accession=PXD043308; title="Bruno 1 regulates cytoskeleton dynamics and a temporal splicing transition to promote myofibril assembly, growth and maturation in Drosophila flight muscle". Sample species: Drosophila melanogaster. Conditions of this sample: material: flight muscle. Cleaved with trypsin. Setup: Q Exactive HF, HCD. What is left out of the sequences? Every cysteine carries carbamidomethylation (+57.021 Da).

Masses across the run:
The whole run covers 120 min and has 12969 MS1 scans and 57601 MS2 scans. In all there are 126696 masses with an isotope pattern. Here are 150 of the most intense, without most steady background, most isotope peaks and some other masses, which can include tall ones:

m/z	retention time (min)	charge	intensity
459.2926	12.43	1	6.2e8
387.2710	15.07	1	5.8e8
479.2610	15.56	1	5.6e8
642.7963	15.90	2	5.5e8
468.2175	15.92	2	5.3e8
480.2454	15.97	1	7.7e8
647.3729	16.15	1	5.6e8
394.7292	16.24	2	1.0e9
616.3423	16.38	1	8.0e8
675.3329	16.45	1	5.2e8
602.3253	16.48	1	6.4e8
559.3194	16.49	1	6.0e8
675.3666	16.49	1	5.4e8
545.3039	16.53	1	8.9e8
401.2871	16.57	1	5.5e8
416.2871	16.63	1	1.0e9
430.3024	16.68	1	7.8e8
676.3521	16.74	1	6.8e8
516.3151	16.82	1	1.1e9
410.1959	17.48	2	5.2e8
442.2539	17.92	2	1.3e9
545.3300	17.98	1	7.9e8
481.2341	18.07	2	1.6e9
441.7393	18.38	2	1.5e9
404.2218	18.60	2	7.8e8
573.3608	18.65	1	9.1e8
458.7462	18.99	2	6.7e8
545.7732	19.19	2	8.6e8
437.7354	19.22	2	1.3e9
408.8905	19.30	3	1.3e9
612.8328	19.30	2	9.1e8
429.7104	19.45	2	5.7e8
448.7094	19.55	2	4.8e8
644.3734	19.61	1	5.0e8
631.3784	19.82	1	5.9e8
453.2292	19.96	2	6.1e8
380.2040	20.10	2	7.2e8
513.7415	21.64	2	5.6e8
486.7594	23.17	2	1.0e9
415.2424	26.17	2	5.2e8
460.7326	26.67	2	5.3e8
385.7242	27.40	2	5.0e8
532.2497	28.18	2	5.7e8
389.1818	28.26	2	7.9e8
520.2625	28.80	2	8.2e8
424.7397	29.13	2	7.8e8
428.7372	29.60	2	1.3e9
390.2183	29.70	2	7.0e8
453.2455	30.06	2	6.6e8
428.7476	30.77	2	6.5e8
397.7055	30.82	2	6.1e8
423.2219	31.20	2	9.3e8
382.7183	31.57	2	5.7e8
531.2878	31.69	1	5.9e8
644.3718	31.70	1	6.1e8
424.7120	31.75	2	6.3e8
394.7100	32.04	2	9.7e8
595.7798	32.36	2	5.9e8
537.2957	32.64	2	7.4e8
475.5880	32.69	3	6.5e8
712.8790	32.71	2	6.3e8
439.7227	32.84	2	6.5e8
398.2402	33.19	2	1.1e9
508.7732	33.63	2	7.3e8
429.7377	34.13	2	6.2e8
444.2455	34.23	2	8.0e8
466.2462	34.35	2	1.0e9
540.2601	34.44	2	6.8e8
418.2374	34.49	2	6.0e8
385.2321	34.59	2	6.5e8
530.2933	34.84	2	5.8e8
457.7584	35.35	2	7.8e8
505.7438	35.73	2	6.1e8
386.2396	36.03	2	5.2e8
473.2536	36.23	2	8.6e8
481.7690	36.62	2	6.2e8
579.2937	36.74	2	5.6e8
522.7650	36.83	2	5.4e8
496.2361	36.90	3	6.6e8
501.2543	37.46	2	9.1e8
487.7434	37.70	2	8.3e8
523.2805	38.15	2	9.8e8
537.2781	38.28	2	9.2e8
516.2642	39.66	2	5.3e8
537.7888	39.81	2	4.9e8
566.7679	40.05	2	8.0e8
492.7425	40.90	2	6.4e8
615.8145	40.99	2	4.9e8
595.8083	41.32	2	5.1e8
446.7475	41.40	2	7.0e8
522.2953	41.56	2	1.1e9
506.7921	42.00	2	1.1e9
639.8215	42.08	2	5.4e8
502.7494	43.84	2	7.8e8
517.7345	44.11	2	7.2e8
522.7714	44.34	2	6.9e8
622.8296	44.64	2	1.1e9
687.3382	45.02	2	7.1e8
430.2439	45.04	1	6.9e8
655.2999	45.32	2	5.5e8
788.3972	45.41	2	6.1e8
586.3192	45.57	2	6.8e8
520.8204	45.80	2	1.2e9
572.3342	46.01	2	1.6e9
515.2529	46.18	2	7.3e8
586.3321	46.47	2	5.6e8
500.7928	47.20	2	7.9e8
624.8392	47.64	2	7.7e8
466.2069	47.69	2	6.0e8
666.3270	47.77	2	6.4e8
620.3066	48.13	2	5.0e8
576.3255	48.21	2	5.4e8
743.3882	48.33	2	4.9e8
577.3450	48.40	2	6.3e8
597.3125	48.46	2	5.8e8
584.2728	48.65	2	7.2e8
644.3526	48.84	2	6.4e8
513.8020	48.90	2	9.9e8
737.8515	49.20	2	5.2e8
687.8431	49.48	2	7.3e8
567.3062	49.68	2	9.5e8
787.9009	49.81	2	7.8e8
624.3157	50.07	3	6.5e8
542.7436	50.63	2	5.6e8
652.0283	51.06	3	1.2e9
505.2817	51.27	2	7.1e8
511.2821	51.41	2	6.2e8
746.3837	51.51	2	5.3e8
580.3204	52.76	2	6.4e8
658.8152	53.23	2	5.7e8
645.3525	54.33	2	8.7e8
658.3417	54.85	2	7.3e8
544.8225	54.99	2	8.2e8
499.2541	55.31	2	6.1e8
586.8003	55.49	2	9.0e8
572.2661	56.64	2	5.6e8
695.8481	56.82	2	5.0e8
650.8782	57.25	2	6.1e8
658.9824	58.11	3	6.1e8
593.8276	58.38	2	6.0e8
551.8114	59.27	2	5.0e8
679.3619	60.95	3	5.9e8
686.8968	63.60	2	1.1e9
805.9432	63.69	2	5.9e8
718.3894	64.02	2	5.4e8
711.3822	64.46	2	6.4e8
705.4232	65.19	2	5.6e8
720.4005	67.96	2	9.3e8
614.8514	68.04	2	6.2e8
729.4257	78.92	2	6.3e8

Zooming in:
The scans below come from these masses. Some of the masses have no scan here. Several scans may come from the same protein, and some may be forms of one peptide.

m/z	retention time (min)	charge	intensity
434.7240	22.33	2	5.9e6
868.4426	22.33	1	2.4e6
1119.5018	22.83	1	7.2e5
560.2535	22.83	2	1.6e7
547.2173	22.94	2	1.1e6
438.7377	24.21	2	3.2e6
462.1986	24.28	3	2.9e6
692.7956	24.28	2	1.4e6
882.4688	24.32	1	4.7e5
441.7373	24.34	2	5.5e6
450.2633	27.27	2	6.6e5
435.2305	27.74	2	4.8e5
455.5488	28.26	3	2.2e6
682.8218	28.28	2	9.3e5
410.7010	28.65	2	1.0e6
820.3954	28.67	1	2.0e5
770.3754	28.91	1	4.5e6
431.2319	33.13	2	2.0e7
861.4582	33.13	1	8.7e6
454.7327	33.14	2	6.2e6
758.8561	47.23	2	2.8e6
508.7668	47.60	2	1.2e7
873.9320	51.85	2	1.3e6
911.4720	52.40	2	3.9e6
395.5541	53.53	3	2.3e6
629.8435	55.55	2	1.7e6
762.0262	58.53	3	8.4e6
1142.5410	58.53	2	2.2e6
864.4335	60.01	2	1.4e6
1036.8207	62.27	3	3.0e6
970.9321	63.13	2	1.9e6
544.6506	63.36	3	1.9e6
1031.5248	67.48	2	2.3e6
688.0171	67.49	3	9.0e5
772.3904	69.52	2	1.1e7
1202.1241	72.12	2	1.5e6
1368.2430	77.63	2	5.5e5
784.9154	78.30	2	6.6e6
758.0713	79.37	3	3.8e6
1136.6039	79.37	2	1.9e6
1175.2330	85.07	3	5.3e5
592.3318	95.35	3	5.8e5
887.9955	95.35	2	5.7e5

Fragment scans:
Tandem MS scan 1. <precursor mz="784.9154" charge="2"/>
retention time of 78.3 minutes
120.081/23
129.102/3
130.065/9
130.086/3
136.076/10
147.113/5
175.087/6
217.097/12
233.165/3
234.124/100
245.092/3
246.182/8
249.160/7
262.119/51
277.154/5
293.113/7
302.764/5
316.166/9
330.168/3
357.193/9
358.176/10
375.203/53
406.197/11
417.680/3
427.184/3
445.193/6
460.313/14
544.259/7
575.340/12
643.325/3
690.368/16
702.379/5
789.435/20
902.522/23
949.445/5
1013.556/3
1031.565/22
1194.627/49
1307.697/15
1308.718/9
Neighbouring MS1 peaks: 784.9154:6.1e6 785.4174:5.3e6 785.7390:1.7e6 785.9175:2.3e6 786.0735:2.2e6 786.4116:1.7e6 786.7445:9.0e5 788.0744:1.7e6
Annotation:
a_2: 234.124
b_3: 375.203
b_2: 262.119
y_10: 1194.627
imm. F: 120.081
y_8: 902.522
y_9: 1031.565
y_7: 789.435
y_6: 690.368
y_4: 460.313
y_5: 575.340
int IYE: 406.197
b_3-NH3: 358.176
imm. Y: 136.076
b_3-H2O: 357.193
y_2: 246.182
int YE: 293.113
int IY-CO: 249.160
int DDTL: 445.193
y_1: 147.113
int IY: 277.154
b_2-NH3: 245.092
y_1-NH3: 130.086
y_1-H2O: 129.102
y_9-H2O: 1013.556
int DTL: 330.168
Potential peptides:
- NFIYELVDDTLVK (99%)
Protein: Large ribosomal subunit protein bL9m (mRpL9, Q9VF89)

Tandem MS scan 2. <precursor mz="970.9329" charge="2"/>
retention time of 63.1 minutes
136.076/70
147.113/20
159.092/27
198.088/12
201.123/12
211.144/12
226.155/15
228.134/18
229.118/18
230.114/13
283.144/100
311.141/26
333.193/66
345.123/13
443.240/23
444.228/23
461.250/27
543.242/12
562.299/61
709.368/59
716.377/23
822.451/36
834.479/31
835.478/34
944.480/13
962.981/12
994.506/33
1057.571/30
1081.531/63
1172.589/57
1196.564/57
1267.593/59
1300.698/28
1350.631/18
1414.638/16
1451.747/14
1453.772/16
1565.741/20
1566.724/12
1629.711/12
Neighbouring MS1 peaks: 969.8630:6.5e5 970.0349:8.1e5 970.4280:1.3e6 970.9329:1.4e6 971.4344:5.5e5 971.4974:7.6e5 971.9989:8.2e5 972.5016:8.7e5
Annotation:
a_2: 283.144
imm. Y: 136.076
y_2: 333.193
y_9: 1081.531
y_4: 562.299
y_11: 1267.593
y_5: 709.368
y_10: 1196.564
y_6: 822.451
y_8: 994.506
y_3: 461.250
imm. W: 159.092
b_2: 311.141
y_3-NH3: 444.228
y_3-H2O: 443.240
y_1: 147.113
int DI: 229.118
y_12-CH4SO: 1350.631
y_12: 1414.638
int TQ: 230.114
y_15: 1629.711
int DI-CO: 201.123
Potential peptides:
- FYGGTM[Oxidation]ADSGDIFTQWK isolated at M+1 (99%)
Protein: Regucalcin (smp-30, H8F4T3)

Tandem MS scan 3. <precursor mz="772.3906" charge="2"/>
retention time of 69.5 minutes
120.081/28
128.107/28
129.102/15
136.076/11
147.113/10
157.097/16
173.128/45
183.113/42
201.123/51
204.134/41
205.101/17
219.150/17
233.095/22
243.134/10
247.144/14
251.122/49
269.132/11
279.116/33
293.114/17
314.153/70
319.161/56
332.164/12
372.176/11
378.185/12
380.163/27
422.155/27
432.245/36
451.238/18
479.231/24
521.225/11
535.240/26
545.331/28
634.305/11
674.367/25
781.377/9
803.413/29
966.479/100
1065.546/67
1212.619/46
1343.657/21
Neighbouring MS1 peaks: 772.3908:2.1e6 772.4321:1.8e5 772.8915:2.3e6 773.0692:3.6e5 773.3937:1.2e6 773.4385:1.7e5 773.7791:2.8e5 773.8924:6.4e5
Annotation:
y_8: 966.479
b_3-H2O: 314.153
y_9: 1065.546
y_3: 319.161
b_2: 201.123
int MF-CO: 251.122
y_10: 1212.619
a_2: 173.128
b_2-H2O: 183.113
y_2: 204.134
y_4: 432.245
int MF: 279.116
y_7: 803.413
y_5: 545.331
imm. F: 120.081
int YEE: 422.155
int TMF: 380.163
int YEEL: 535.240
y_6: 674.367
b_4: 479.231
int TM: 233.095
y_11: 1343.657
a_4: 451.238
int TM-CO: 205.101
int YE: 293.114
int FV-CO: 219.150
y_1-H2O: 129.102
int FV: 247.144
b_3: 332.164
int MFV: 378.185
int VYEE: 521.225
int EEL: 372.176
imm. Y: 136.076
y_1: 147.113
int EL: 243.134
Potential peptides:
- VTMFVYEELIDGK (99%)
Protein: Glycerol-3-phosphate dehydrogenase [NAD(+)], cytoplasmic (Gpdh1, P13706)

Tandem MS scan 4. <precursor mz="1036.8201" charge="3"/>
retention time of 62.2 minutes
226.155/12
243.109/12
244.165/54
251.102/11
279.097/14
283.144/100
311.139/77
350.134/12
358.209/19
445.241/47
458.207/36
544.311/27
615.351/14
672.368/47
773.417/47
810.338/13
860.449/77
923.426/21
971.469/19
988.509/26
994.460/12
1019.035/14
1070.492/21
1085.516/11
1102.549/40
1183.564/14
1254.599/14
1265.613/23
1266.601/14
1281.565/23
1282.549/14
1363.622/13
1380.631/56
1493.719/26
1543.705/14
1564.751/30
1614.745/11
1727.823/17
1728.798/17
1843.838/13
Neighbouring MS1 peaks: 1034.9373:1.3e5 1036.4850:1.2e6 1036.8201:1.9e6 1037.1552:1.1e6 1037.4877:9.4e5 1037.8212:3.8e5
Annotation:
a_2: 283.144
y_9: 860.449
b_2: 311.139
b_11: 1380.631
y_2: 244.165
y_8: 773.417
y_4: 445.241
y_7: 672.368
y_11: 1102.549
b_3: 458.207
b_13: 1564.751
y_5: 544.311
b_12: 1493.719
y_10: 988.509
y_12: 1265.613
b_10: 1281.565
y_10-NH3: 971.469
y_3: 358.209
b_14: 1727.823
y_14: 1543.705
y_6: 615.351
int YD: 279.097
y_2-H2O: 226.155
int AYD: 350.134
b_16-H2O(2+): 994.460
int NQ: 243.109
y_15: 1614.745
y_11-NH3: 1085.516
int YD-CO: 251.102
Potential peptides:
- FYFIDTNNHEVLAYDYNQSTGAVSNPK isolated at M+1 (99%)
Protein: Regucalcin (smp-30, H8F4T3)

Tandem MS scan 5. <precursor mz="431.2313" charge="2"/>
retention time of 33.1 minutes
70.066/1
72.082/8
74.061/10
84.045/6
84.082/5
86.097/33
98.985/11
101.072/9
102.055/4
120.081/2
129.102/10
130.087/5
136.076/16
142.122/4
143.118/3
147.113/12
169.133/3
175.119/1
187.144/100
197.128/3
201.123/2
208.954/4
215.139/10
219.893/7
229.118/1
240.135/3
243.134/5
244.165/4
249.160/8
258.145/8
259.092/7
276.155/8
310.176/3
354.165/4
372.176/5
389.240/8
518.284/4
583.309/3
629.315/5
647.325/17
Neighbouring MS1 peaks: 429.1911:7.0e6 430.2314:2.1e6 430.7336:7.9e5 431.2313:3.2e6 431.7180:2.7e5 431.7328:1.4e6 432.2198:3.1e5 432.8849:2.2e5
Annotation:
a_2: 187.144
imm. L/I: 86.097
y_5: 647.325
y_1: 147.113
y_1-H2O: 129.102
a_1: 74.061
b_2: 215.139
y_2: 276.155
y_3: 389.240
y_2-H2O: 258.145
int EE: 259.092
imm. E-H2O: 84.045
imm. K-NH3: 84.082
int IE: 243.134
y_5-H2O: 629.315
y_1-NH3: 130.087
int IEE: 372.176
int IEE-H2O: 354.165
y_4: 518.284
imm. E: 102.055
b_2-H2O: 197.128
Potential peptides:
- TIEELEK (99%)
Protein: Glycerol-3-phosphate dehydrogenase [NAD(+)], cytoplasmic (Gpdh1, P13706)

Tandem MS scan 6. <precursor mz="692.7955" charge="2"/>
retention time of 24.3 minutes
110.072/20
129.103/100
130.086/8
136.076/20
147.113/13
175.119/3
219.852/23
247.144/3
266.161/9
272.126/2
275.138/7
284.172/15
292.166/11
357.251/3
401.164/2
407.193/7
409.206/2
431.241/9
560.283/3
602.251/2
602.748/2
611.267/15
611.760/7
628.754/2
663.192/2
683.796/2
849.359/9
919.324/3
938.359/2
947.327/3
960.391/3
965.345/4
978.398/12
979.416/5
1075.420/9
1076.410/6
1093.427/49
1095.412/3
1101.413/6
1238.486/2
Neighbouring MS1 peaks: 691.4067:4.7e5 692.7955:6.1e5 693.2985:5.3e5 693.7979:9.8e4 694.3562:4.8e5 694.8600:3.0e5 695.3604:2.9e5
Annotation:
y_1-H2O: 129.103
y_8: 1093.427
imm. Y: 136.076
imm. H: 110.072
y_9(2+): 611.267
y_2: 284.172
y_1: 147.113
y_7: 978.398
b_2: 292.166
y_3: 431.241
y_8-H2O: 1075.420
y_6: 849.359
y_2-H2O: 266.161
y_1-NH3: 130.086
b_2-NH3: 275.138
b_3: 407.193
b_8: 1101.413
y_7-H2O: 960.391
y_4: 560.283
parent-H2O(2+): 683.796
y_9-NH3(2+): 602.748
b_9: 1238.486
Potential peptides:
- YKDECEEFHK (99%)
Protein: Tropomyosin-1, isoforms 9A/A/B (Tm1, P06754)

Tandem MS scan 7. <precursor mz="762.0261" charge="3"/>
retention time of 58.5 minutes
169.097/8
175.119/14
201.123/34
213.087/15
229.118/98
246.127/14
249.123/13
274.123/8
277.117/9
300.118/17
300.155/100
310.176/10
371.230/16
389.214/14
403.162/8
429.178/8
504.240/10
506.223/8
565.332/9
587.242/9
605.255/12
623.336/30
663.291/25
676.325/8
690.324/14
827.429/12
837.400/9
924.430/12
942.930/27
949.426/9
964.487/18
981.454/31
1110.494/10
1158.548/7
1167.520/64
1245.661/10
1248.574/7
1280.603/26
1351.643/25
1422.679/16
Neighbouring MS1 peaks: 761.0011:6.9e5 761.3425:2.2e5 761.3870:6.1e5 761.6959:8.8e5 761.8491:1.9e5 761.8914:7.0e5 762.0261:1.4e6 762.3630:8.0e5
Annotation:
b_3: 300.155
b_2: 229.118
y_10: 1167.520
a_2: 201.123
y_8: 981.454
y_17(2+): 942.930
y_11: 1280.603
y_12: 1351.643
int PDS: 300.118
y_13: 1422.679
int PD: 213.087
y_5: 690.324
y_1: 175.119
y_3: 389.214
int PDSYAA: 605.255
y_7: 924.430
y_9: 1110.494
y_4: 504.240
y_12(2+): 676.325
Potential peptides:
- VEAVPDSYAALGEGPHWDVDR isolated at M+1 (99%)
Protein: Regucalcin (smp-30, H8F4T3)

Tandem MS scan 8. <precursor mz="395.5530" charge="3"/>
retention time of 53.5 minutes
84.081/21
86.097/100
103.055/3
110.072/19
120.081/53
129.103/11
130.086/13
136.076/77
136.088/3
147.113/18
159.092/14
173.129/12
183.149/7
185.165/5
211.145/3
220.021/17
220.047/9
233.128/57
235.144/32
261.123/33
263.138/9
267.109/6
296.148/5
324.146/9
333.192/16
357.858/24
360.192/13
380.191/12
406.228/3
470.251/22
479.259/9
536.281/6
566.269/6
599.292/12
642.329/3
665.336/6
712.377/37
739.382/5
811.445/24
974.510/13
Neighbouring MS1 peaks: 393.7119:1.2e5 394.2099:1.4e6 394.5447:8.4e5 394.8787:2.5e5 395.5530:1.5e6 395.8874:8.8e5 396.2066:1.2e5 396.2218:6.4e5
Annotation:
imm. L/I: 86.097
imm. Y: 136.076
int PY-CO: 233.128
y_5: 712.377
int PY: 261.123
int YV-CO: 235.144
y_8(3+): 357.858
y_6: 811.445
y_3: 470.251
imm. K-NH3: 84.081
imm. H: 110.072
y_1: 147.113
y_2: 333.192
imm. W: 159.092
int PYV: 360.192
y_7: 974.510
y_1-NH3: 130.086
int LEH: 380.191
y_4: 599.292
y_1-H2O: 129.103
int YV: 263.138
int VLEH: 479.259
int HW: 324.146
a_2: 183.149
int EH: 267.109
y_8(2+): 536.281
int LEHW: 566.269
int PYVLEH: 739.382
int HW-CO: 296.148
y_6(2+): 406.228
b_2: 211.145
Potential peptides:
- LPYVLEHWK (99%)
Protein: Large ribosomal subunit protein bL9m (mRpL9, Q9VF89)

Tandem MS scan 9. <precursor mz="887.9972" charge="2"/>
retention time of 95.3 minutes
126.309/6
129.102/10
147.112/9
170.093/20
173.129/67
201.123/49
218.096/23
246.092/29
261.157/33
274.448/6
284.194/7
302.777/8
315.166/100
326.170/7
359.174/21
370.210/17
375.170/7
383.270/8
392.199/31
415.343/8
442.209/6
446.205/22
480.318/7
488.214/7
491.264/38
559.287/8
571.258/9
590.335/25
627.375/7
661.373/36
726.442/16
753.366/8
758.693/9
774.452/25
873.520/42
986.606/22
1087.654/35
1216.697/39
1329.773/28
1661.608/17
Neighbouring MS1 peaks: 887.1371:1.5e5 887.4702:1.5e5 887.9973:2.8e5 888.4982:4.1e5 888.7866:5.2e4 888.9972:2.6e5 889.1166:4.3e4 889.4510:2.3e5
Annotation:
b_3: 315.166
a_2: 173.129
b_2: 201.123
y_8: 873.520
y_11: 1216.697
y_4: 491.264
y_6: 661.373
y_10: 1087.654
y_2: 261.157
y_3: 392.199
int NM: 246.092
y_12: 1329.773
y_5: 590.335
y_7: 774.452
int NM-CO: 218.096
y_9: 986.606
b_4: 446.205
int NML: 359.174
y_1-H2O: 129.102
y_1: 147.112
b_5: 559.287
int VLA: 284.194
int NMLE: 488.214
y_3-NH3: 375.170
Potential peptides:
- TVNMLETIVLAVVMNK (99%)
Protein: Large ribosomal subunit protein bL9m (mRpL9, Q9VF89)

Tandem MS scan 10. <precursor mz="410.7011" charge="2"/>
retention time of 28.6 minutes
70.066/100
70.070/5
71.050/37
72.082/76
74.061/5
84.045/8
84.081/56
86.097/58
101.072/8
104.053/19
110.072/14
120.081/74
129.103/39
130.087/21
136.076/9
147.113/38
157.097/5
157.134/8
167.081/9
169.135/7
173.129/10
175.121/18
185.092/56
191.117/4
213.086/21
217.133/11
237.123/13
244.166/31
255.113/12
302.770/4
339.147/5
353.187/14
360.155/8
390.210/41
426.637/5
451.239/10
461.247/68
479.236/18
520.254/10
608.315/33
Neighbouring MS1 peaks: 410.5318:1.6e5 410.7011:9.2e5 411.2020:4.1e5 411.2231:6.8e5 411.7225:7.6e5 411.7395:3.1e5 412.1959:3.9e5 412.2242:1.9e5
Annotation:
imm. P: 70.066
imm. F: 120.081
y_4: 461.247
a_2: 185.092
y_3: 390.210
y_5: 608.315
b_2: 213.086
y_1: 175.121
y_6(2+): 353.187
imm. Q-NH3: 84.045
b_3: 360.155
imm. Q: 101.072
Potential peptides:
- DPFASQR (99%)
Protein: MIP22305p (PR72, Q9I7J1)

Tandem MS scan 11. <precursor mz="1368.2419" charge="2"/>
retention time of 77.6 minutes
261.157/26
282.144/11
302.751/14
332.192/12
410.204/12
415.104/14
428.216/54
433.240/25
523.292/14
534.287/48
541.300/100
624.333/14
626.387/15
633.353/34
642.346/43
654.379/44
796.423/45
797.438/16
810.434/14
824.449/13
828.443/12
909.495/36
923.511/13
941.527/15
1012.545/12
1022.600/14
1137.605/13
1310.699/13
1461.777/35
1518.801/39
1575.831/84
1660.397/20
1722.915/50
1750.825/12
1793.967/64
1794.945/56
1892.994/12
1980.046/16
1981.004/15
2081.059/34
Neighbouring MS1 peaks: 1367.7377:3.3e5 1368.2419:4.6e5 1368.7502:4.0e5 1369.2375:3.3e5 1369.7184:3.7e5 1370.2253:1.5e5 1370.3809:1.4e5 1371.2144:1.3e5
Annotation:
b_5: 541.300
y_15: 1575.831
y_17: 1793.967
y_16: 1722.915
y_5: 534.287
y_7: 796.423
b_6: 654.379
int PTTQIT: 642.346
y_14: 1518.801
y_8: 909.495
y_13: 1461.777
y_6: 633.353
y_20: 2081.059
y_2: 261.157
y_4: 433.240
y_19: 1980.046
b_9: 941.527
a_6: 626.387
b_5-H2O: 523.292
y_9: 1022.600
b_8-H2O: 824.449
y_10: 1137.605
b_9-H2O: 923.511
y_3: 332.192
y_18: 1892.994
Potential peptides:
- IPTTQITSVAFGGPNLDILYVTTANK isolated at M+1 (99%)
Protein: Regucalcin (smp-30, H8F4T3)

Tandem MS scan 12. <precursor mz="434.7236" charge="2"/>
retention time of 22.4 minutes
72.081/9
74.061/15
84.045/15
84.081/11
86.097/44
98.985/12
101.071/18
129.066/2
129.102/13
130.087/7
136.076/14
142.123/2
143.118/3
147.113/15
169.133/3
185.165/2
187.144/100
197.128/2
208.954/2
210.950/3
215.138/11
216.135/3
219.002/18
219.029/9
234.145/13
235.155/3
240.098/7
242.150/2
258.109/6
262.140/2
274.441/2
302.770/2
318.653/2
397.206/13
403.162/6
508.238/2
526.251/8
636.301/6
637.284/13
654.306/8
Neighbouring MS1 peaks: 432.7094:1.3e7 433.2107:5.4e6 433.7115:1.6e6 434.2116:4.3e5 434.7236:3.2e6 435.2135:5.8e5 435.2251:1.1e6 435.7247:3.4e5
Annotation:
a_2: 187.144
imm. L/I: 86.097
imm. Q: 101.071
a_1: 74.061
imm. E-H2O: 84.045
y_1: 147.113
imm. Y: 136.076
y_5-NH3: 637.284
y_1-H2O: 129.102
y_3: 397.206
y_2: 234.145
imm. K-NH3: 84.081
b_2: 215.138
y_5: 654.306
y_4: 526.251
int QE-H2O: 240.098
y_1-NH3: 130.087
int QE: 258.109
y_5-H2O: 636.301
y_2-H2O: 216.135
y_5-H2O(2+): 318.653
int LQ: 242.150
y_4-H2O: 508.238
b_2-H2O: 197.128
Potential peptides:
- TLQEYSK (99%)
Protein: IP16893p (CG34242-RA, A1A6X2)

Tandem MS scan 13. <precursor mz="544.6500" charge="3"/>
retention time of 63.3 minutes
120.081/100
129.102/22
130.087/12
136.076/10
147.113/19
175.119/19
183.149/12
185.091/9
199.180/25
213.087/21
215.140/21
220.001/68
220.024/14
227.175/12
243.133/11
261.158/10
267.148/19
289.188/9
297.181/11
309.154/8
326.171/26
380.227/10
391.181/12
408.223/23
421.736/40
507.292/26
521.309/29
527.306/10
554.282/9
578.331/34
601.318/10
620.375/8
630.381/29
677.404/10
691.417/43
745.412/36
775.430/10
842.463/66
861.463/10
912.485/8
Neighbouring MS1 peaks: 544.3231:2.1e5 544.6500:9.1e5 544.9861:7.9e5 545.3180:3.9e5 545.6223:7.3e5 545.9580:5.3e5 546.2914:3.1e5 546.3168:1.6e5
Annotation:
y_8: 842.463
b_7: 691.417
y_8(2+): 421.736
y_7: 745.412
int PPNVVA: 578.331
y_6: 630.381
b_5: 521.309
int PPNVV: 507.292
int PDL: 326.171
int PPNV: 408.223
y_1-H2O: 129.102
y_1: 147.113
a_2: 183.149
y_1-NH3: 130.087
int PDLVE: 554.282
y_3: 289.188
int PPN: 309.154
b_6: 620.375
Potential peptides:
- LPPNVVAVPDLVEAAK (99%)
Protein: Glycerol-3-phosphate dehydrogenase [NAD(+)], cytoplasmic (Gpdh1, P13706)

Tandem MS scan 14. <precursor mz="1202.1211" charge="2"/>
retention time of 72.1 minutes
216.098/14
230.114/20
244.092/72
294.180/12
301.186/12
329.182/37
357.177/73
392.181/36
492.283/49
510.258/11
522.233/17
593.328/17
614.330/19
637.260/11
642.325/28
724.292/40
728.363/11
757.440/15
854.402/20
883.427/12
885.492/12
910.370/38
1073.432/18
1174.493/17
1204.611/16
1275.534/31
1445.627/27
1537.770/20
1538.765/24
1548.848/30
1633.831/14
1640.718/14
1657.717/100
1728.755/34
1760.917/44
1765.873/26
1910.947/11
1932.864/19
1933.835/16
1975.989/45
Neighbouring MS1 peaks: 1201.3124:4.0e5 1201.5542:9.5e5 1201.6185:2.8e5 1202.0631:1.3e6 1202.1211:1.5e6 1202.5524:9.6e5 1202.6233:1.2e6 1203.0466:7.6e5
Annotation:
y_4: 492.283
y_16: 1760.917
b_3: 392.181
y_14: 1548.848
b_5: 642.325
b_7: 854.402
a_5: 614.330
y_5: 593.328
y_2: 294.180
b_17: 1910.947
Potential peptides:
- DIYLHPDPFSVQNGLLTPTFK isolated at M+1 (90%)
Protein: Long-chain-fatty-acid--CoA ligase (ACSL1, M9PCX4)
Apparently also in the isolation window: NEILGFAPDGITTYWSDNCTK/2 at m/z 1201.55, with b_2 244.092, b_3 357.177, y_4 522.233, y_5 637.260, y_6 724.292, y_7 910.370, y_8 1073.432, y_10 1275.534, y_12 1445.627, y_14 1657.717, y_15 1728.755

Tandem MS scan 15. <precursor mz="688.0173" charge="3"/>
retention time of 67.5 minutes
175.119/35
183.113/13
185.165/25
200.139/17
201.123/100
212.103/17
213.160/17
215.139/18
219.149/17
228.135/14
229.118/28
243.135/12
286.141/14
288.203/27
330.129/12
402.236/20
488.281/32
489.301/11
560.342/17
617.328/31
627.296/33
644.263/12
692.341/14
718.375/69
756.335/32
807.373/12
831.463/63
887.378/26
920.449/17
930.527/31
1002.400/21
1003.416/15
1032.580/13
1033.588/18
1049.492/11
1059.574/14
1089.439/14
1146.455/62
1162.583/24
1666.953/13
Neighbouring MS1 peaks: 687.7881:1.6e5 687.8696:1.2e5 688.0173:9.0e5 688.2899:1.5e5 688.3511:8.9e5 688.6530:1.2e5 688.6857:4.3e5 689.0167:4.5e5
Annotation:
y_6: 718.375
y_7: 831.463
y_1: 175.119
y_4: 488.281
y_5: 617.328
y_8: 930.527
y_2: 288.203
y_9: 1059.574
int EAE: 330.129
b_5-NH3: 644.263
Potential peptides:
- QMLQCLGATEVLTEAEIR (90%)
Protein: Enoyl-[acyl-carrier-protein] reductase, mitochondrial (Mecr, Q9V6U9)

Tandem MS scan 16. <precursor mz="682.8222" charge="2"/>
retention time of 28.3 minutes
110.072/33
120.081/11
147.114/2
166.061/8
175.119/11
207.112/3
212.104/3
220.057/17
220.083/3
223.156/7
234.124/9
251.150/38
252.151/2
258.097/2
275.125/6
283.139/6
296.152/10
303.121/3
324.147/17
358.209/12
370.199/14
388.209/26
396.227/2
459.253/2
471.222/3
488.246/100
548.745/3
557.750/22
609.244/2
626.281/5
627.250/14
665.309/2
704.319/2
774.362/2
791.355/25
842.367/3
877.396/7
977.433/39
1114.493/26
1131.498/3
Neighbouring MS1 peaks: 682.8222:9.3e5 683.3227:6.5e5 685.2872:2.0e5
Annotation:
y_4: 488.246
y_8: 977.433
b_2: 251.150
imm. H: 110.072
b_3: 388.209
y_9: 1114.493
y_7: 791.355
y_9(2+): 557.750
int HW: 324.147
b_3-H2O: 370.199
y_1: 175.119
int HW-CO: 296.152
b_7: 877.396
a_2: 223.156
int HH: 275.125
y_10(2+): 626.281
y_4-NH3: 471.222
y_9-H2O(2+): 548.745
y_6: 704.319
Potential peptides:
- LHHWSTDPSER (99%)
Protein: Large ribosomal subunit protein bL9m (mRpL9, Q9VF89)
Apparently also in the isolation window: FSGGDQDEATPNK/2 at m/z 683.30, with y_1 147.114, y_3 358.209, y_4 459.253, y_7 774.362, y_11 1131.498

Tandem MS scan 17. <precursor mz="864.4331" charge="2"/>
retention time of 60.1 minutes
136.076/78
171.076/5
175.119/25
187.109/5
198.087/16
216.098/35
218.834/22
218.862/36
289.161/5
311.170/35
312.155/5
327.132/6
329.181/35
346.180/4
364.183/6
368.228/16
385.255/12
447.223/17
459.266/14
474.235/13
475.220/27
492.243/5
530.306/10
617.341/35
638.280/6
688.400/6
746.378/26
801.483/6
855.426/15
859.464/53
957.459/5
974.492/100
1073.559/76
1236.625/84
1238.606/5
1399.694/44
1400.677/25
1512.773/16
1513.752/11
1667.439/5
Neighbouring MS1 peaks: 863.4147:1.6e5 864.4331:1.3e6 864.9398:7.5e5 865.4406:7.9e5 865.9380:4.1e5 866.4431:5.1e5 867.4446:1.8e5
Annotation:
y_9: 974.492
y_11: 1236.625
imm. Y: 136.076
y_10: 1073.559
y_8: 859.464
y_12: 1399.694
b_2: 216.098
y_6: 617.341
b_3-H2O: 311.170
b_3: 329.181
b_4-NH3: 475.220
y_7: 746.378
y_1: 175.119
y_13: 1512.773
b_2-H2O: 198.087
parent-H2O(2+): 855.426
y_4: 459.266
b_4-H2O: 474.235
y_5: 530.306
b_5-NH3: 638.280
int YY: 327.132
b_3-NH3: 312.155
b_4: 492.243
y_9-NH3: 957.459
y_2: 289.161
Potential peptides:
- QSLYYVDLESAGINR (99%)
Protein: Regucalcin (smp-30, H8F4T3)

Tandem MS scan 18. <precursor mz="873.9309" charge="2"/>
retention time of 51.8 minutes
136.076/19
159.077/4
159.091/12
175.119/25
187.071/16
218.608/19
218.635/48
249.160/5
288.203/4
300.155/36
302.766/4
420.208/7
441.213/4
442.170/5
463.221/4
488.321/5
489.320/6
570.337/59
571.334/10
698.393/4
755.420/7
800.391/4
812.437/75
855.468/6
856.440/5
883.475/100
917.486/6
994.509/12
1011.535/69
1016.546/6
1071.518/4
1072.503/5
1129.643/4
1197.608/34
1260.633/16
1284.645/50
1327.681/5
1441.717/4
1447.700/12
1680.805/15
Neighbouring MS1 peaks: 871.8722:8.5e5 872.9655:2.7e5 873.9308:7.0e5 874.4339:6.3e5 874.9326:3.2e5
Annotation:
y_9: 883.475
y_8: 812.437
y_10: 1011.535
y_5: 570.337
y_12: 1284.645
b_3: 300.155
y_11: 1197.608
y_1: 175.119
imm. Y: 136.076
b_2: 187.071
y_10-NH3: 994.509
imm. W: 159.091
y_13: 1447.700
y_7: 755.420
a_2: 159.077
b_4: 463.221
y_2: 288.203
y_6: 698.393
Potential peptides:
- GELYSWQAGGQPNAIR (99%)
Protein: Regucalcin (smp-30, H8F4T3)

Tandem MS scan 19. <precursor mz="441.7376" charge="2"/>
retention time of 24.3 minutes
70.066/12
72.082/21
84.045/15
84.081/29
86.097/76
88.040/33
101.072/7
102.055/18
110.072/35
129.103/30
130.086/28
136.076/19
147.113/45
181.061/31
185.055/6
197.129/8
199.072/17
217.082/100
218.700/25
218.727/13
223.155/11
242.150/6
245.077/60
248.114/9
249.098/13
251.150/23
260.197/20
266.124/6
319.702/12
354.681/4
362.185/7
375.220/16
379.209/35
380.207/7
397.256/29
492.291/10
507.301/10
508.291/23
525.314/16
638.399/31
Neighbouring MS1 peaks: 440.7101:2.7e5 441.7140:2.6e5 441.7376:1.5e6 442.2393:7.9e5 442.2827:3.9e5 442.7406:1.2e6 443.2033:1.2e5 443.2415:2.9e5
Annotation:
a_2: 217.082
imm. L/I: 86.097
b_2: 245.077
y_1: 147.113
int LQH: 379.209
imm. H: 110.072
a_1: 88.040
y_5: 638.399
y_1-H2O: 129.103
y_3: 397.256
imm. K-NH3: 84.081
y_1-NH3: 130.086
y_4-NH3: 508.291
int HI: 251.150
y_2: 260.197
imm. E: 102.055
y_4: 525.314
y_6-H2O(2+): 375.220
imm. E-H2O: 84.045
y_5(2+): 319.702
int HI-CO: 223.155
y_4-H2O: 507.301
int LQHI: 492.291
imm. Q: 101.072
int LQ: 242.150
int QH: 266.124
Potential peptides:
- DELQHIK (99%)
Protein: IP16893p (CG34242-RA, A1A6X2)

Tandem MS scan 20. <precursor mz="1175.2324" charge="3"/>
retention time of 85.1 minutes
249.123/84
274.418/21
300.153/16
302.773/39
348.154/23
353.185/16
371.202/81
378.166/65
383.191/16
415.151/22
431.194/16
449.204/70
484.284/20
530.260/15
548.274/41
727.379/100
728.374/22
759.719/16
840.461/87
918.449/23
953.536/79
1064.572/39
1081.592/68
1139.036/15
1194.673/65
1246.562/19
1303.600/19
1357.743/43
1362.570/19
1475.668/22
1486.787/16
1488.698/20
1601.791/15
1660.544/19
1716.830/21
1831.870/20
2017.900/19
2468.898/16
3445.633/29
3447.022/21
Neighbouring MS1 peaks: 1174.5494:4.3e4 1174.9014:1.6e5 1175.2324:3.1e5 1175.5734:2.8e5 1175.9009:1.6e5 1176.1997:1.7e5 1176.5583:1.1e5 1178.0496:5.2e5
Annotation:
y_6: 727.379
y_7: 840.461
b_2: 249.123
y_3: 371.202
y_8: 953.536
b_4: 449.204
y_9: 1081.592
y_10: 1194.673
b_3: 378.166
y_11: 1357.743
b_5: 548.274
y_9-NH3: 1064.572
int FEA: 348.154
b_8: 918.449
y_14: 1716.830
y_15: 1831.870
y_26(2+): 1488.698
y_4: 484.284
y_23(2+): 1303.600
y_17: 2017.900
y_12: 1486.787
b_4-H2O: 431.194
int EAV: 300.153
b_5-H2O: 530.260
y_13: 1601.791
y_20(2+): 1139.036
Potential peptides:
- TFEAVEQLLESASTN[Deamidated]ADDDEYLQLINEIHSK (80%)
- TFEAVEQLLESASTNADDDEYLQLINEIHSK isolated at M+1 (10%)
Protein: Fatty acid synthase (FASN1, B7Z001)

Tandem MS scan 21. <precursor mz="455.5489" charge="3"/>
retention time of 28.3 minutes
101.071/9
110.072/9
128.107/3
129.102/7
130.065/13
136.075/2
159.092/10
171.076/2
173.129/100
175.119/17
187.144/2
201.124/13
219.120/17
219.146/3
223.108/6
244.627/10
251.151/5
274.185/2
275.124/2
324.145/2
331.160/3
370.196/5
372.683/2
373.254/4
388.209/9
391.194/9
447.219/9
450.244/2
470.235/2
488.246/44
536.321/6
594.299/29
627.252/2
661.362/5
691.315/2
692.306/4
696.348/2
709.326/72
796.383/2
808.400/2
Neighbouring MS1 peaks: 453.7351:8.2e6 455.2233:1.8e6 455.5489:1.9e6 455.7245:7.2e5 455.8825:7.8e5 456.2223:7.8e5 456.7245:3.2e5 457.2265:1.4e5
Same neutral mass as scan 16, in a different charge state and at about the same time. The peaks in common include scan 16's b_2, b_3, y_1 and y_4.
Annotation:
y_4: 488.246
y_1: 175.119
imm. W: 159.092
y_4(2+): 244.627
imm. H: 110.072
b_3: 388.209
y_3: 391.194
b_2: 251.151
b_3-H2O: 370.196
y_4-H2O: 470.235
b_6-H2O(2+): 372.683
Potential peptides:
- LHHWSTDPSER (99%)
Protein: Large ribosomal subunit protein bL9m (mRpL9, Q9VF89)
Apparently also in the isolation window: TVDGSFQR/2 at m/z 455.22, with b_2 201.124, y_3 450.244, y_5 594.299, y_6 709.326, y_7 808.400

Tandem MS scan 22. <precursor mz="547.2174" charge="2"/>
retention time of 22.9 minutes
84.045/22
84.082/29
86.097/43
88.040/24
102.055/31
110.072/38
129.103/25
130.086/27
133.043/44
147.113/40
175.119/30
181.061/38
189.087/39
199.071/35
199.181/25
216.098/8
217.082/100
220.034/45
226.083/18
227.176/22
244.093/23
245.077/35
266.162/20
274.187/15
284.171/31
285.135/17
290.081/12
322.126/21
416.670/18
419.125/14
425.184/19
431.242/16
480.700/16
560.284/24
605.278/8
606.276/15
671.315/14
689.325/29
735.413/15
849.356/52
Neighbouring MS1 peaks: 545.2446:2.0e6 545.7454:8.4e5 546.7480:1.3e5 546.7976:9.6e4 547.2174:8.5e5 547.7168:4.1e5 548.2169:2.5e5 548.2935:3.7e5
Against scan 6, this peptide measures about 291.16 Da lighter. Recurring here: that scan's y_1, y_2, y_3, y_4 and y_6.
Annotation:
a_2: 217.082
y_6: 849.356
imm. C(cam): 133.043
y_1: 147.113
imm. H: 110.072
b_2: 245.077
y_2: 284.171
imm. E: 102.055
imm. K-NH3: 84.082
y_5: 689.325
y_1-NH3: 130.086
y_1-H2O: 129.103
y_4: 560.284
a_1: 88.040
imm. E-H2O: 84.045
y_2-H2O: 266.162
y_6(2+): 425.184
y_6-NH3(2+): 416.670
int FH: 285.135
y_7-H2O(2+): 480.700
y_3: 431.242
y_5-H2O: 671.315
int ECE: 419.125
int EC: 290.081
Potential peptides:
- DECEEFHK (99%)
Protein: Tropomyosin-1, isoforms 9A/A/B (Tm1, P06754)

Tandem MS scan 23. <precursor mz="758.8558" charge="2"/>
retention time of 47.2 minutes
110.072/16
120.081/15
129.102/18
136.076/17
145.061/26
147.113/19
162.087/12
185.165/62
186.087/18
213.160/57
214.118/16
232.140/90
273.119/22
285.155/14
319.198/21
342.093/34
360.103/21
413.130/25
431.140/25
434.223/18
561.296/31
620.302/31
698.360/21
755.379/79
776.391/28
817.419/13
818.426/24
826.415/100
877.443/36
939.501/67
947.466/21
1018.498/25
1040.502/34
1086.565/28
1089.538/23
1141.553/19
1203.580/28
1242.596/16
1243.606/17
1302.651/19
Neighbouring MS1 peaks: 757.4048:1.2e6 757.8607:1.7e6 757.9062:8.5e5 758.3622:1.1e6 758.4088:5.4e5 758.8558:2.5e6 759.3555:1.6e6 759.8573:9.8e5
Annotation:
y_8: 826.415
y_2: 232.140
y_7: 755.379
y_9: 939.501
b_3-H2O: 342.093
y_5: 561.296
y_10: 1086.565
b_4: 431.140
b_4-H2O: 413.130
b_3: 360.103
y_6: 698.360
imm. H: 110.072
imm. F: 120.081
Potential peptides:
- EDDAFLAGHTIDGR (99%)
Protein: Fatty acid synthase (FASN1, B7Z001)

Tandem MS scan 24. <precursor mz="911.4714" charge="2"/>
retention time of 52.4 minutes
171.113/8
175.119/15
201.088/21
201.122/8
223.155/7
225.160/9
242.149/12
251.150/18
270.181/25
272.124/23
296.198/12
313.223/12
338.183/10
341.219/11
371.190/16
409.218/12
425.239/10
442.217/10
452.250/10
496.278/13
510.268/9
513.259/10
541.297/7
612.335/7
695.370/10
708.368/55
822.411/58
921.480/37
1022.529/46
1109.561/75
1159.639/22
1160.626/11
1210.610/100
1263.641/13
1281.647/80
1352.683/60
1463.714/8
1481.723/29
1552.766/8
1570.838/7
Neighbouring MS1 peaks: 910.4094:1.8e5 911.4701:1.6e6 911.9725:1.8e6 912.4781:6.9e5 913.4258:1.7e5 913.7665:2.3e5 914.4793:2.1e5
Annotation:
y_11: 1210.610
y_12: 1281.647
y_10: 1109.561
y_13: 1352.683
y_7: 822.411
y_6: 708.368
y_9: 1022.529
y_8: 921.480
y_14: 1481.723
b_3: 270.181
int AEA: 272.124
int AE: 201.088
int GLAE: 371.190
y_1: 175.119
y_12-H2O: 1263.641
int GLA: 242.149
a_4: 313.223
y_3: 409.218
b_4: 341.219
y_2: 338.183
b_5-H2O: 452.250
b_8-H2O: 695.370
y_4: 510.268
int GL: 171.113
int TV: 201.122
y_14-H2O: 1463.714
y_15: 1552.766
b_7: 612.335
b_6: 541.297
Potential peptides:
- VGLAEAATSTVNPTTAYR (99%)
Protein: Enoyl-[acyl-carrier-protein] reductase, mitochondrial (Mecr, Q9V6U9)

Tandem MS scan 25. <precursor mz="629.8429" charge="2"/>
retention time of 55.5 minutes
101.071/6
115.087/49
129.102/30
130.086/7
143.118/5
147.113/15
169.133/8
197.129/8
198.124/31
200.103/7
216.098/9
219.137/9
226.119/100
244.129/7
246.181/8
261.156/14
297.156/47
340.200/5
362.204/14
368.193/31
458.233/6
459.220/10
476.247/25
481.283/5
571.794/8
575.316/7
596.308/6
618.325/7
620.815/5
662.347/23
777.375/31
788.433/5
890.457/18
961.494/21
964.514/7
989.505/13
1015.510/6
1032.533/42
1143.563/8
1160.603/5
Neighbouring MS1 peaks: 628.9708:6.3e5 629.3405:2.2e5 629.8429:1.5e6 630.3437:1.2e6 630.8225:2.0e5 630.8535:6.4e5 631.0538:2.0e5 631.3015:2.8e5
Annotation:
a_2: 129.102
y_1: 147.113
y_9: 989.505
y_11-NH3(2+): 571.794
y_2: 246.181
y_1-NH3: 130.086
y_5: 618.325
y_7: 788.433
Potential peptides:
- VGISNGLAWDVK (90%)
Protein: Regucalcin (smp-30, H8F4T3)

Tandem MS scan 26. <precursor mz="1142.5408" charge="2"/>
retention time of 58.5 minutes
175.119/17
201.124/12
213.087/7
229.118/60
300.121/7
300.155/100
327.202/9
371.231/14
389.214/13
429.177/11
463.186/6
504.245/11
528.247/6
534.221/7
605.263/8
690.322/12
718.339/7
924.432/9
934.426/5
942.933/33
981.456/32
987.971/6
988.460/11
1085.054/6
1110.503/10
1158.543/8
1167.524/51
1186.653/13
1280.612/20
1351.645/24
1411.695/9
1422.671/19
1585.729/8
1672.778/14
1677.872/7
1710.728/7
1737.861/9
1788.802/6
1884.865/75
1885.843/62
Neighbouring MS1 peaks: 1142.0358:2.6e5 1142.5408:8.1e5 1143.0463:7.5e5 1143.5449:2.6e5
Annotation:
b_3: 300.155
y_17: 1884.865
b_2: 229.118
y_10: 1167.524
y_17(2+): 942.933
y_8: 981.456
y_12: 1351.645
y_11: 1280.612
y_13: 1422.671
y_1: 175.119
y_15: 1672.778
y_3: 389.214
a_2: 201.124
y_5: 690.322
b_19-H2O(2+): 988.460
y_4: 504.245
y_9: 1110.503
y_7: 924.432
y_14: 1585.729
int PDS: 300.121
int PDSYA: 534.221
int PD: 213.087
int PDSY: 463.186
y_17-NH3(2+): 934.426
Potential peptides:
- VEAVPDSYAALGEGPHWDVDR isolated at M+1 (99%)
Protein: Regucalcin (smp-30, H8F4T3)

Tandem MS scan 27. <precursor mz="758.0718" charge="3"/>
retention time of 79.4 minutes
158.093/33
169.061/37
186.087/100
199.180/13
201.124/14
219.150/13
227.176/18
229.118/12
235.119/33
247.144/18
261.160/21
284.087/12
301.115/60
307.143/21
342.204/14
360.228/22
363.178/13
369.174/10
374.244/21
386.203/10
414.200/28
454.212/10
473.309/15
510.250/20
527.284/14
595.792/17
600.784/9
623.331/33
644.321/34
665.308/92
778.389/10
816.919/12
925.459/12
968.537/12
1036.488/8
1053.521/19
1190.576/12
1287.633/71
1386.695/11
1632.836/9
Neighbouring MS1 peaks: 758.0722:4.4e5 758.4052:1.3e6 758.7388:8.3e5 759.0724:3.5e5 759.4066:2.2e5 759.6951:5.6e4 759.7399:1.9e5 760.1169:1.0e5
Annotation:
b_2: 186.087
y_5: 665.308
y_10: 1287.633
b_3: 301.115
b_2-NH3: 169.061
y_10(2+): 644.321
a_2: 158.093
int PH: 235.119
int PHQFI: 623.331
b_4: 414.200
int IFV: 360.228
y_2: 307.143
int IF: 261.160
int LIF: 374.244
b_5-NH3: 510.250
y_8: 1053.521
int IL: 227.176
int FV: 247.144
y_9(2+): 595.792
int LIFV: 473.309
int DIL: 342.204
b_5: 527.284
int DI-CO: 201.124
int FV-CO: 219.150
int PHQ: 363.178
int IL-CO: 199.180
int DI: 229.118
y_7: 925.459
y_13(2+): 816.919
b_9-NH3: 968.537
b_3-NH3: 284.087
y_9: 1190.576
y_11: 1386.695
y_6: 778.389
a_4: 386.203
y_3: 454.212
y_13: 1632.836
y_8-NH3: 1036.488
Potential peptides:
- NADILIFVVPHQFIPNFCK (99%)
Protein: Glycerol-3-phosphate dehydrogenase [NAD(+)], cytoplasmic (Gpdh1, P13706)

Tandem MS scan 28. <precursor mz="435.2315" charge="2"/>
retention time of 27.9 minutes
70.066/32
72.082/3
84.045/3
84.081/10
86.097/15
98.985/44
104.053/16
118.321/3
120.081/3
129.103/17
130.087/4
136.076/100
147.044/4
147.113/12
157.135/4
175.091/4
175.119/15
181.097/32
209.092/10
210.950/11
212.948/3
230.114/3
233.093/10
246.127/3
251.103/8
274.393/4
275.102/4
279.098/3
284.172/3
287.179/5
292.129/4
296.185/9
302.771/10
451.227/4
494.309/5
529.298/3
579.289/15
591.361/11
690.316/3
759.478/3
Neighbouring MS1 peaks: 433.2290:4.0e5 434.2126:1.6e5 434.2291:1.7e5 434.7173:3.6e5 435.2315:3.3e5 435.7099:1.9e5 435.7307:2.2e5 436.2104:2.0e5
Annotation:
imm. Y: 136.076
imm. P: 70.066
y_1-H2O: 129.103
imm. L/I: 86.097
y_1: 147.113
y_5: 591.361
imm. K-NH3: 84.081
y_5(2+): 296.185
a_2: 251.103
y_4: 494.309
y_1-NH3: 130.087
b_2: 279.098
y_2: 284.172
Potential peptides:
- YDPPLHK (90%)
Protein: Large ribosomal subunit protein bL9m (mRpL9, Q9VF89)

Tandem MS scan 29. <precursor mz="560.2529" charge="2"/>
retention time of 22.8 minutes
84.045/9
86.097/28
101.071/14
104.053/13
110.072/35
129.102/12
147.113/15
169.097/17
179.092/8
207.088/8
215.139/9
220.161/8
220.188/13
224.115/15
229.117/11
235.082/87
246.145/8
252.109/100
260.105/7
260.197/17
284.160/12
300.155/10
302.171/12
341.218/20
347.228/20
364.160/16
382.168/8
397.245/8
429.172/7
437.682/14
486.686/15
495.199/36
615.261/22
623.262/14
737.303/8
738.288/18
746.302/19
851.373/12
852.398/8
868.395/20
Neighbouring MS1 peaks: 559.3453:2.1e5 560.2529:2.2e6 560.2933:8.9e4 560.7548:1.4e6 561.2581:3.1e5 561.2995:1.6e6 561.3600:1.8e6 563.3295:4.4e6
Annotation:
b_2: 252.109
b_2-NH3: 235.082
int PEHM: 495.199
imm. H: 110.072
imm. L/I: 86.097
b_5: 615.261
y_7: 868.395
b_6: 746.302
int HPE: 364.160
a_2: 224.115
imm. Q: 101.071
int PEHMQ: 623.262
b_7(2+): 437.682
imm. M: 104.053
y_7-NH3: 851.373
y_2-NH3: 229.117
imm. E-H2O: 84.045
int PEHMQN: 737.303
y_2: 246.145
int MQ: 260.105
b_7-NH3(2+): 429.172
Potential peptides:
- NHPEHMQNL (98%)
Protein: a variant or close relative of Glycerol-3-phosphate dehydrogenase [NAD(+)], cytoplasmic (Gpdh1, P13706)

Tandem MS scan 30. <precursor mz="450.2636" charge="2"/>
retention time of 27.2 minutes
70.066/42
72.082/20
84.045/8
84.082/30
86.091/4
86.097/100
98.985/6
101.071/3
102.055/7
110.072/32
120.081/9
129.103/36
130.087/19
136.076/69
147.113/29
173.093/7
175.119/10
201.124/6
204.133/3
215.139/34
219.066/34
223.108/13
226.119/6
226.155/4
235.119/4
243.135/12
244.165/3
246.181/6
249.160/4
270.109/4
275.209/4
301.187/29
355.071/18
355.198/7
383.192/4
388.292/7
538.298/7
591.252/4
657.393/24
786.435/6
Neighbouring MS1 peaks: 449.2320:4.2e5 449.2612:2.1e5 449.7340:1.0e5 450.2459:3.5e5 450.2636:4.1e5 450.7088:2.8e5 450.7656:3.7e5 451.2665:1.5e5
Annotation:
imm. L/I: 86.097
imm. P: 70.066
y_1-H2O: 129.103
a_2: 215.139
imm. K-NH3: 84.082
y_1: 147.113
y_6: 657.393
y_1-NH3: 130.087
b_2: 243.135
imm. E-H2O: 84.045
y_3: 388.292
imm. E: 102.055
y_7: 786.435
int GPDL: 383.192
y_2: 275.209
int GPD: 270.109
Potential peptides:
- IEGPDLKK (80%)
Protein: Large ribosomal subunit protein bL9m (mRpL9, Q9VF89), if the peptide is right

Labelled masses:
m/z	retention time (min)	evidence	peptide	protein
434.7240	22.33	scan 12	TLQEYSK	IP16893p (A1A6X2)
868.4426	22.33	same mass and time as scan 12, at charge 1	TLQEYSK	IP16893p (A1A6X2)
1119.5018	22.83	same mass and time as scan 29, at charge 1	NHPEHMQNL	a variant or close relative of Gpdh1
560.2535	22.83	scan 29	NHPEHMQNL	a variant or close relative of Gpdh1
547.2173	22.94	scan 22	DECEEFHK	Tm1
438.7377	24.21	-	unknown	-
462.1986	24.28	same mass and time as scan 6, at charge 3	YKDECEEFHK	Tm1
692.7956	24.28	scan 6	YKDECEEFHK	Tm1
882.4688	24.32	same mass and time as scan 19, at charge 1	DELQHIK	IP16893p (A1A6X2)
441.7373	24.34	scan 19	DELQHIK	IP16893p (A1A6X2)
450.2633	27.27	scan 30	IEGPDLKK (uncertain)	mRpL9, if the peptide is right
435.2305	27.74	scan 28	YDPPLHK	mRpL9
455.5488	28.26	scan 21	LHHWSTDPSER	mRpL9
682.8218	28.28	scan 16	LHHWSTDPSER	mRpL9
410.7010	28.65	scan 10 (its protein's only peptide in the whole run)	DPFASQR	PR72 (rests on one peptide)
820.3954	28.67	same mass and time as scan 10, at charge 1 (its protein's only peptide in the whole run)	DPFASQR	PR72 (rests on one peptide)
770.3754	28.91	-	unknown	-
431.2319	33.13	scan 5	TIEELEK	Gpdh1
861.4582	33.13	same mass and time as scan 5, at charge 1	TIEELEK	Gpdh1
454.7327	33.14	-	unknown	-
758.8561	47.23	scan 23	EDDAFLAGHTIDGR	FASN1
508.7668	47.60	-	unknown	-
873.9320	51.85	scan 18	GELYSWQAGGQPNAIR	smp-30
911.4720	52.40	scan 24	VGLAEAATSTVNPTTAYR	Mecr
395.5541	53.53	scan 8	LPYVLEHWK	mRpL9
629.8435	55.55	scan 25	VGISNGLAWDVK	smp-30
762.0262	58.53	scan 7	VEAVPDSYAALGEGPHWDVDR isolated at M+1	smp-30
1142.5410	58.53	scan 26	VEAVPDSYAALGEGPHWDVDR isolated at M+1	smp-30
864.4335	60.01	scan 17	QSLYYVDLESAGINR	smp-30
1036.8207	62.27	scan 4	FYFIDTNNHEVLAYDYNQSTGAVSNPK isolated at M+1	smp-30
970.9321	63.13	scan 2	FYGGTM[Oxidation]ADSGDIFTQWK isolated at M+1	smp-30
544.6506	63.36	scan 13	LPPNVVAVPDLVEAAK	Gpdh1
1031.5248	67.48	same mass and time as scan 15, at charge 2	QMLQCLGATEVLTEAEIR	Mecr
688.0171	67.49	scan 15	QMLQCLGATEVLTEAEIR	Mecr
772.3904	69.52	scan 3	VTMFVYEELIDGK	Gpdh1
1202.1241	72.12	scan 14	DIYLHPDPFSVQNGLLTPTFK isolated at M+1	ACSL1
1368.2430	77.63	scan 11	IPTTQITSVAFGGPNLDILYVTTANK isolated at M+1	smp-30
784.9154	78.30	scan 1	NFIYELVDDTLVK	mRpL9
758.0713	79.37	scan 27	NADILIFVVPHQFIPNFCK	Gpdh1
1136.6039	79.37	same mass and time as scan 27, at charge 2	NADILIFVVPHQFIPNFCK	Gpdh1
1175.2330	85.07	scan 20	TFEAVEQLLESASTN[Deamidated]ADDDEYLQLINEIHSK (uncertain)	FASN1
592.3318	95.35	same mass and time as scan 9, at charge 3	TVNMLETIVLAVVMNK	mRpL9
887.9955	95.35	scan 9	TVNMLETIVLAVVMNK	mRpL9

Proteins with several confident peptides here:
- Scans 1, 8, 9, 16, 21 and 28: 5 peptides of Large ribosomal subunit protein bL9m (mRpL9, Q9VF89). These scans cover residues 33-39, 51-63, 134-149 and 213-232 of its 248 residues. Scan 30 may belong here too.
- Scans 2, 4, 7, 11, 17, 18, 25 and 26: 7 peptides of Regucalcin (smp-30, H8F4T3). These scans cover residues 8-43, 124-156, 159-170, 174-200 and 253-278 of its 306 residues.
- Scans 3, 5, 13, 27 and 29: 5 peptides of Glycerol-3-phosphate dehydrogenase [NAD(+)], cytoplasmic (Gpdh1, P13706) or of its close relatives.
- Scans 6 and 22: 2 peptides of Tropomyosin-1, isoforms 9A/A/B (Tm1, P06754). These scans cover residues 114-123 of its 339 residues.
- Scans 12 and 19: 2 peptides of IP16893p (CG34242-RA, A1A6X2). These scans cover residues 40-46 and 50-56 of its 58 residues.
- Scans 15 and 24: 2 peptides of Enoyl-[acyl-carrier-protein] reductase, mitochondrial (Mecr, Q9V6U9). These scans cover residues 136-153 and 206-223 of its 357 residues.
- Scans 20 and 23: 2 peptides of Fatty acid synthase (FASN1, B7Z001). These scans cover residues 569-599 and 1005-1018 of its 2540 residues.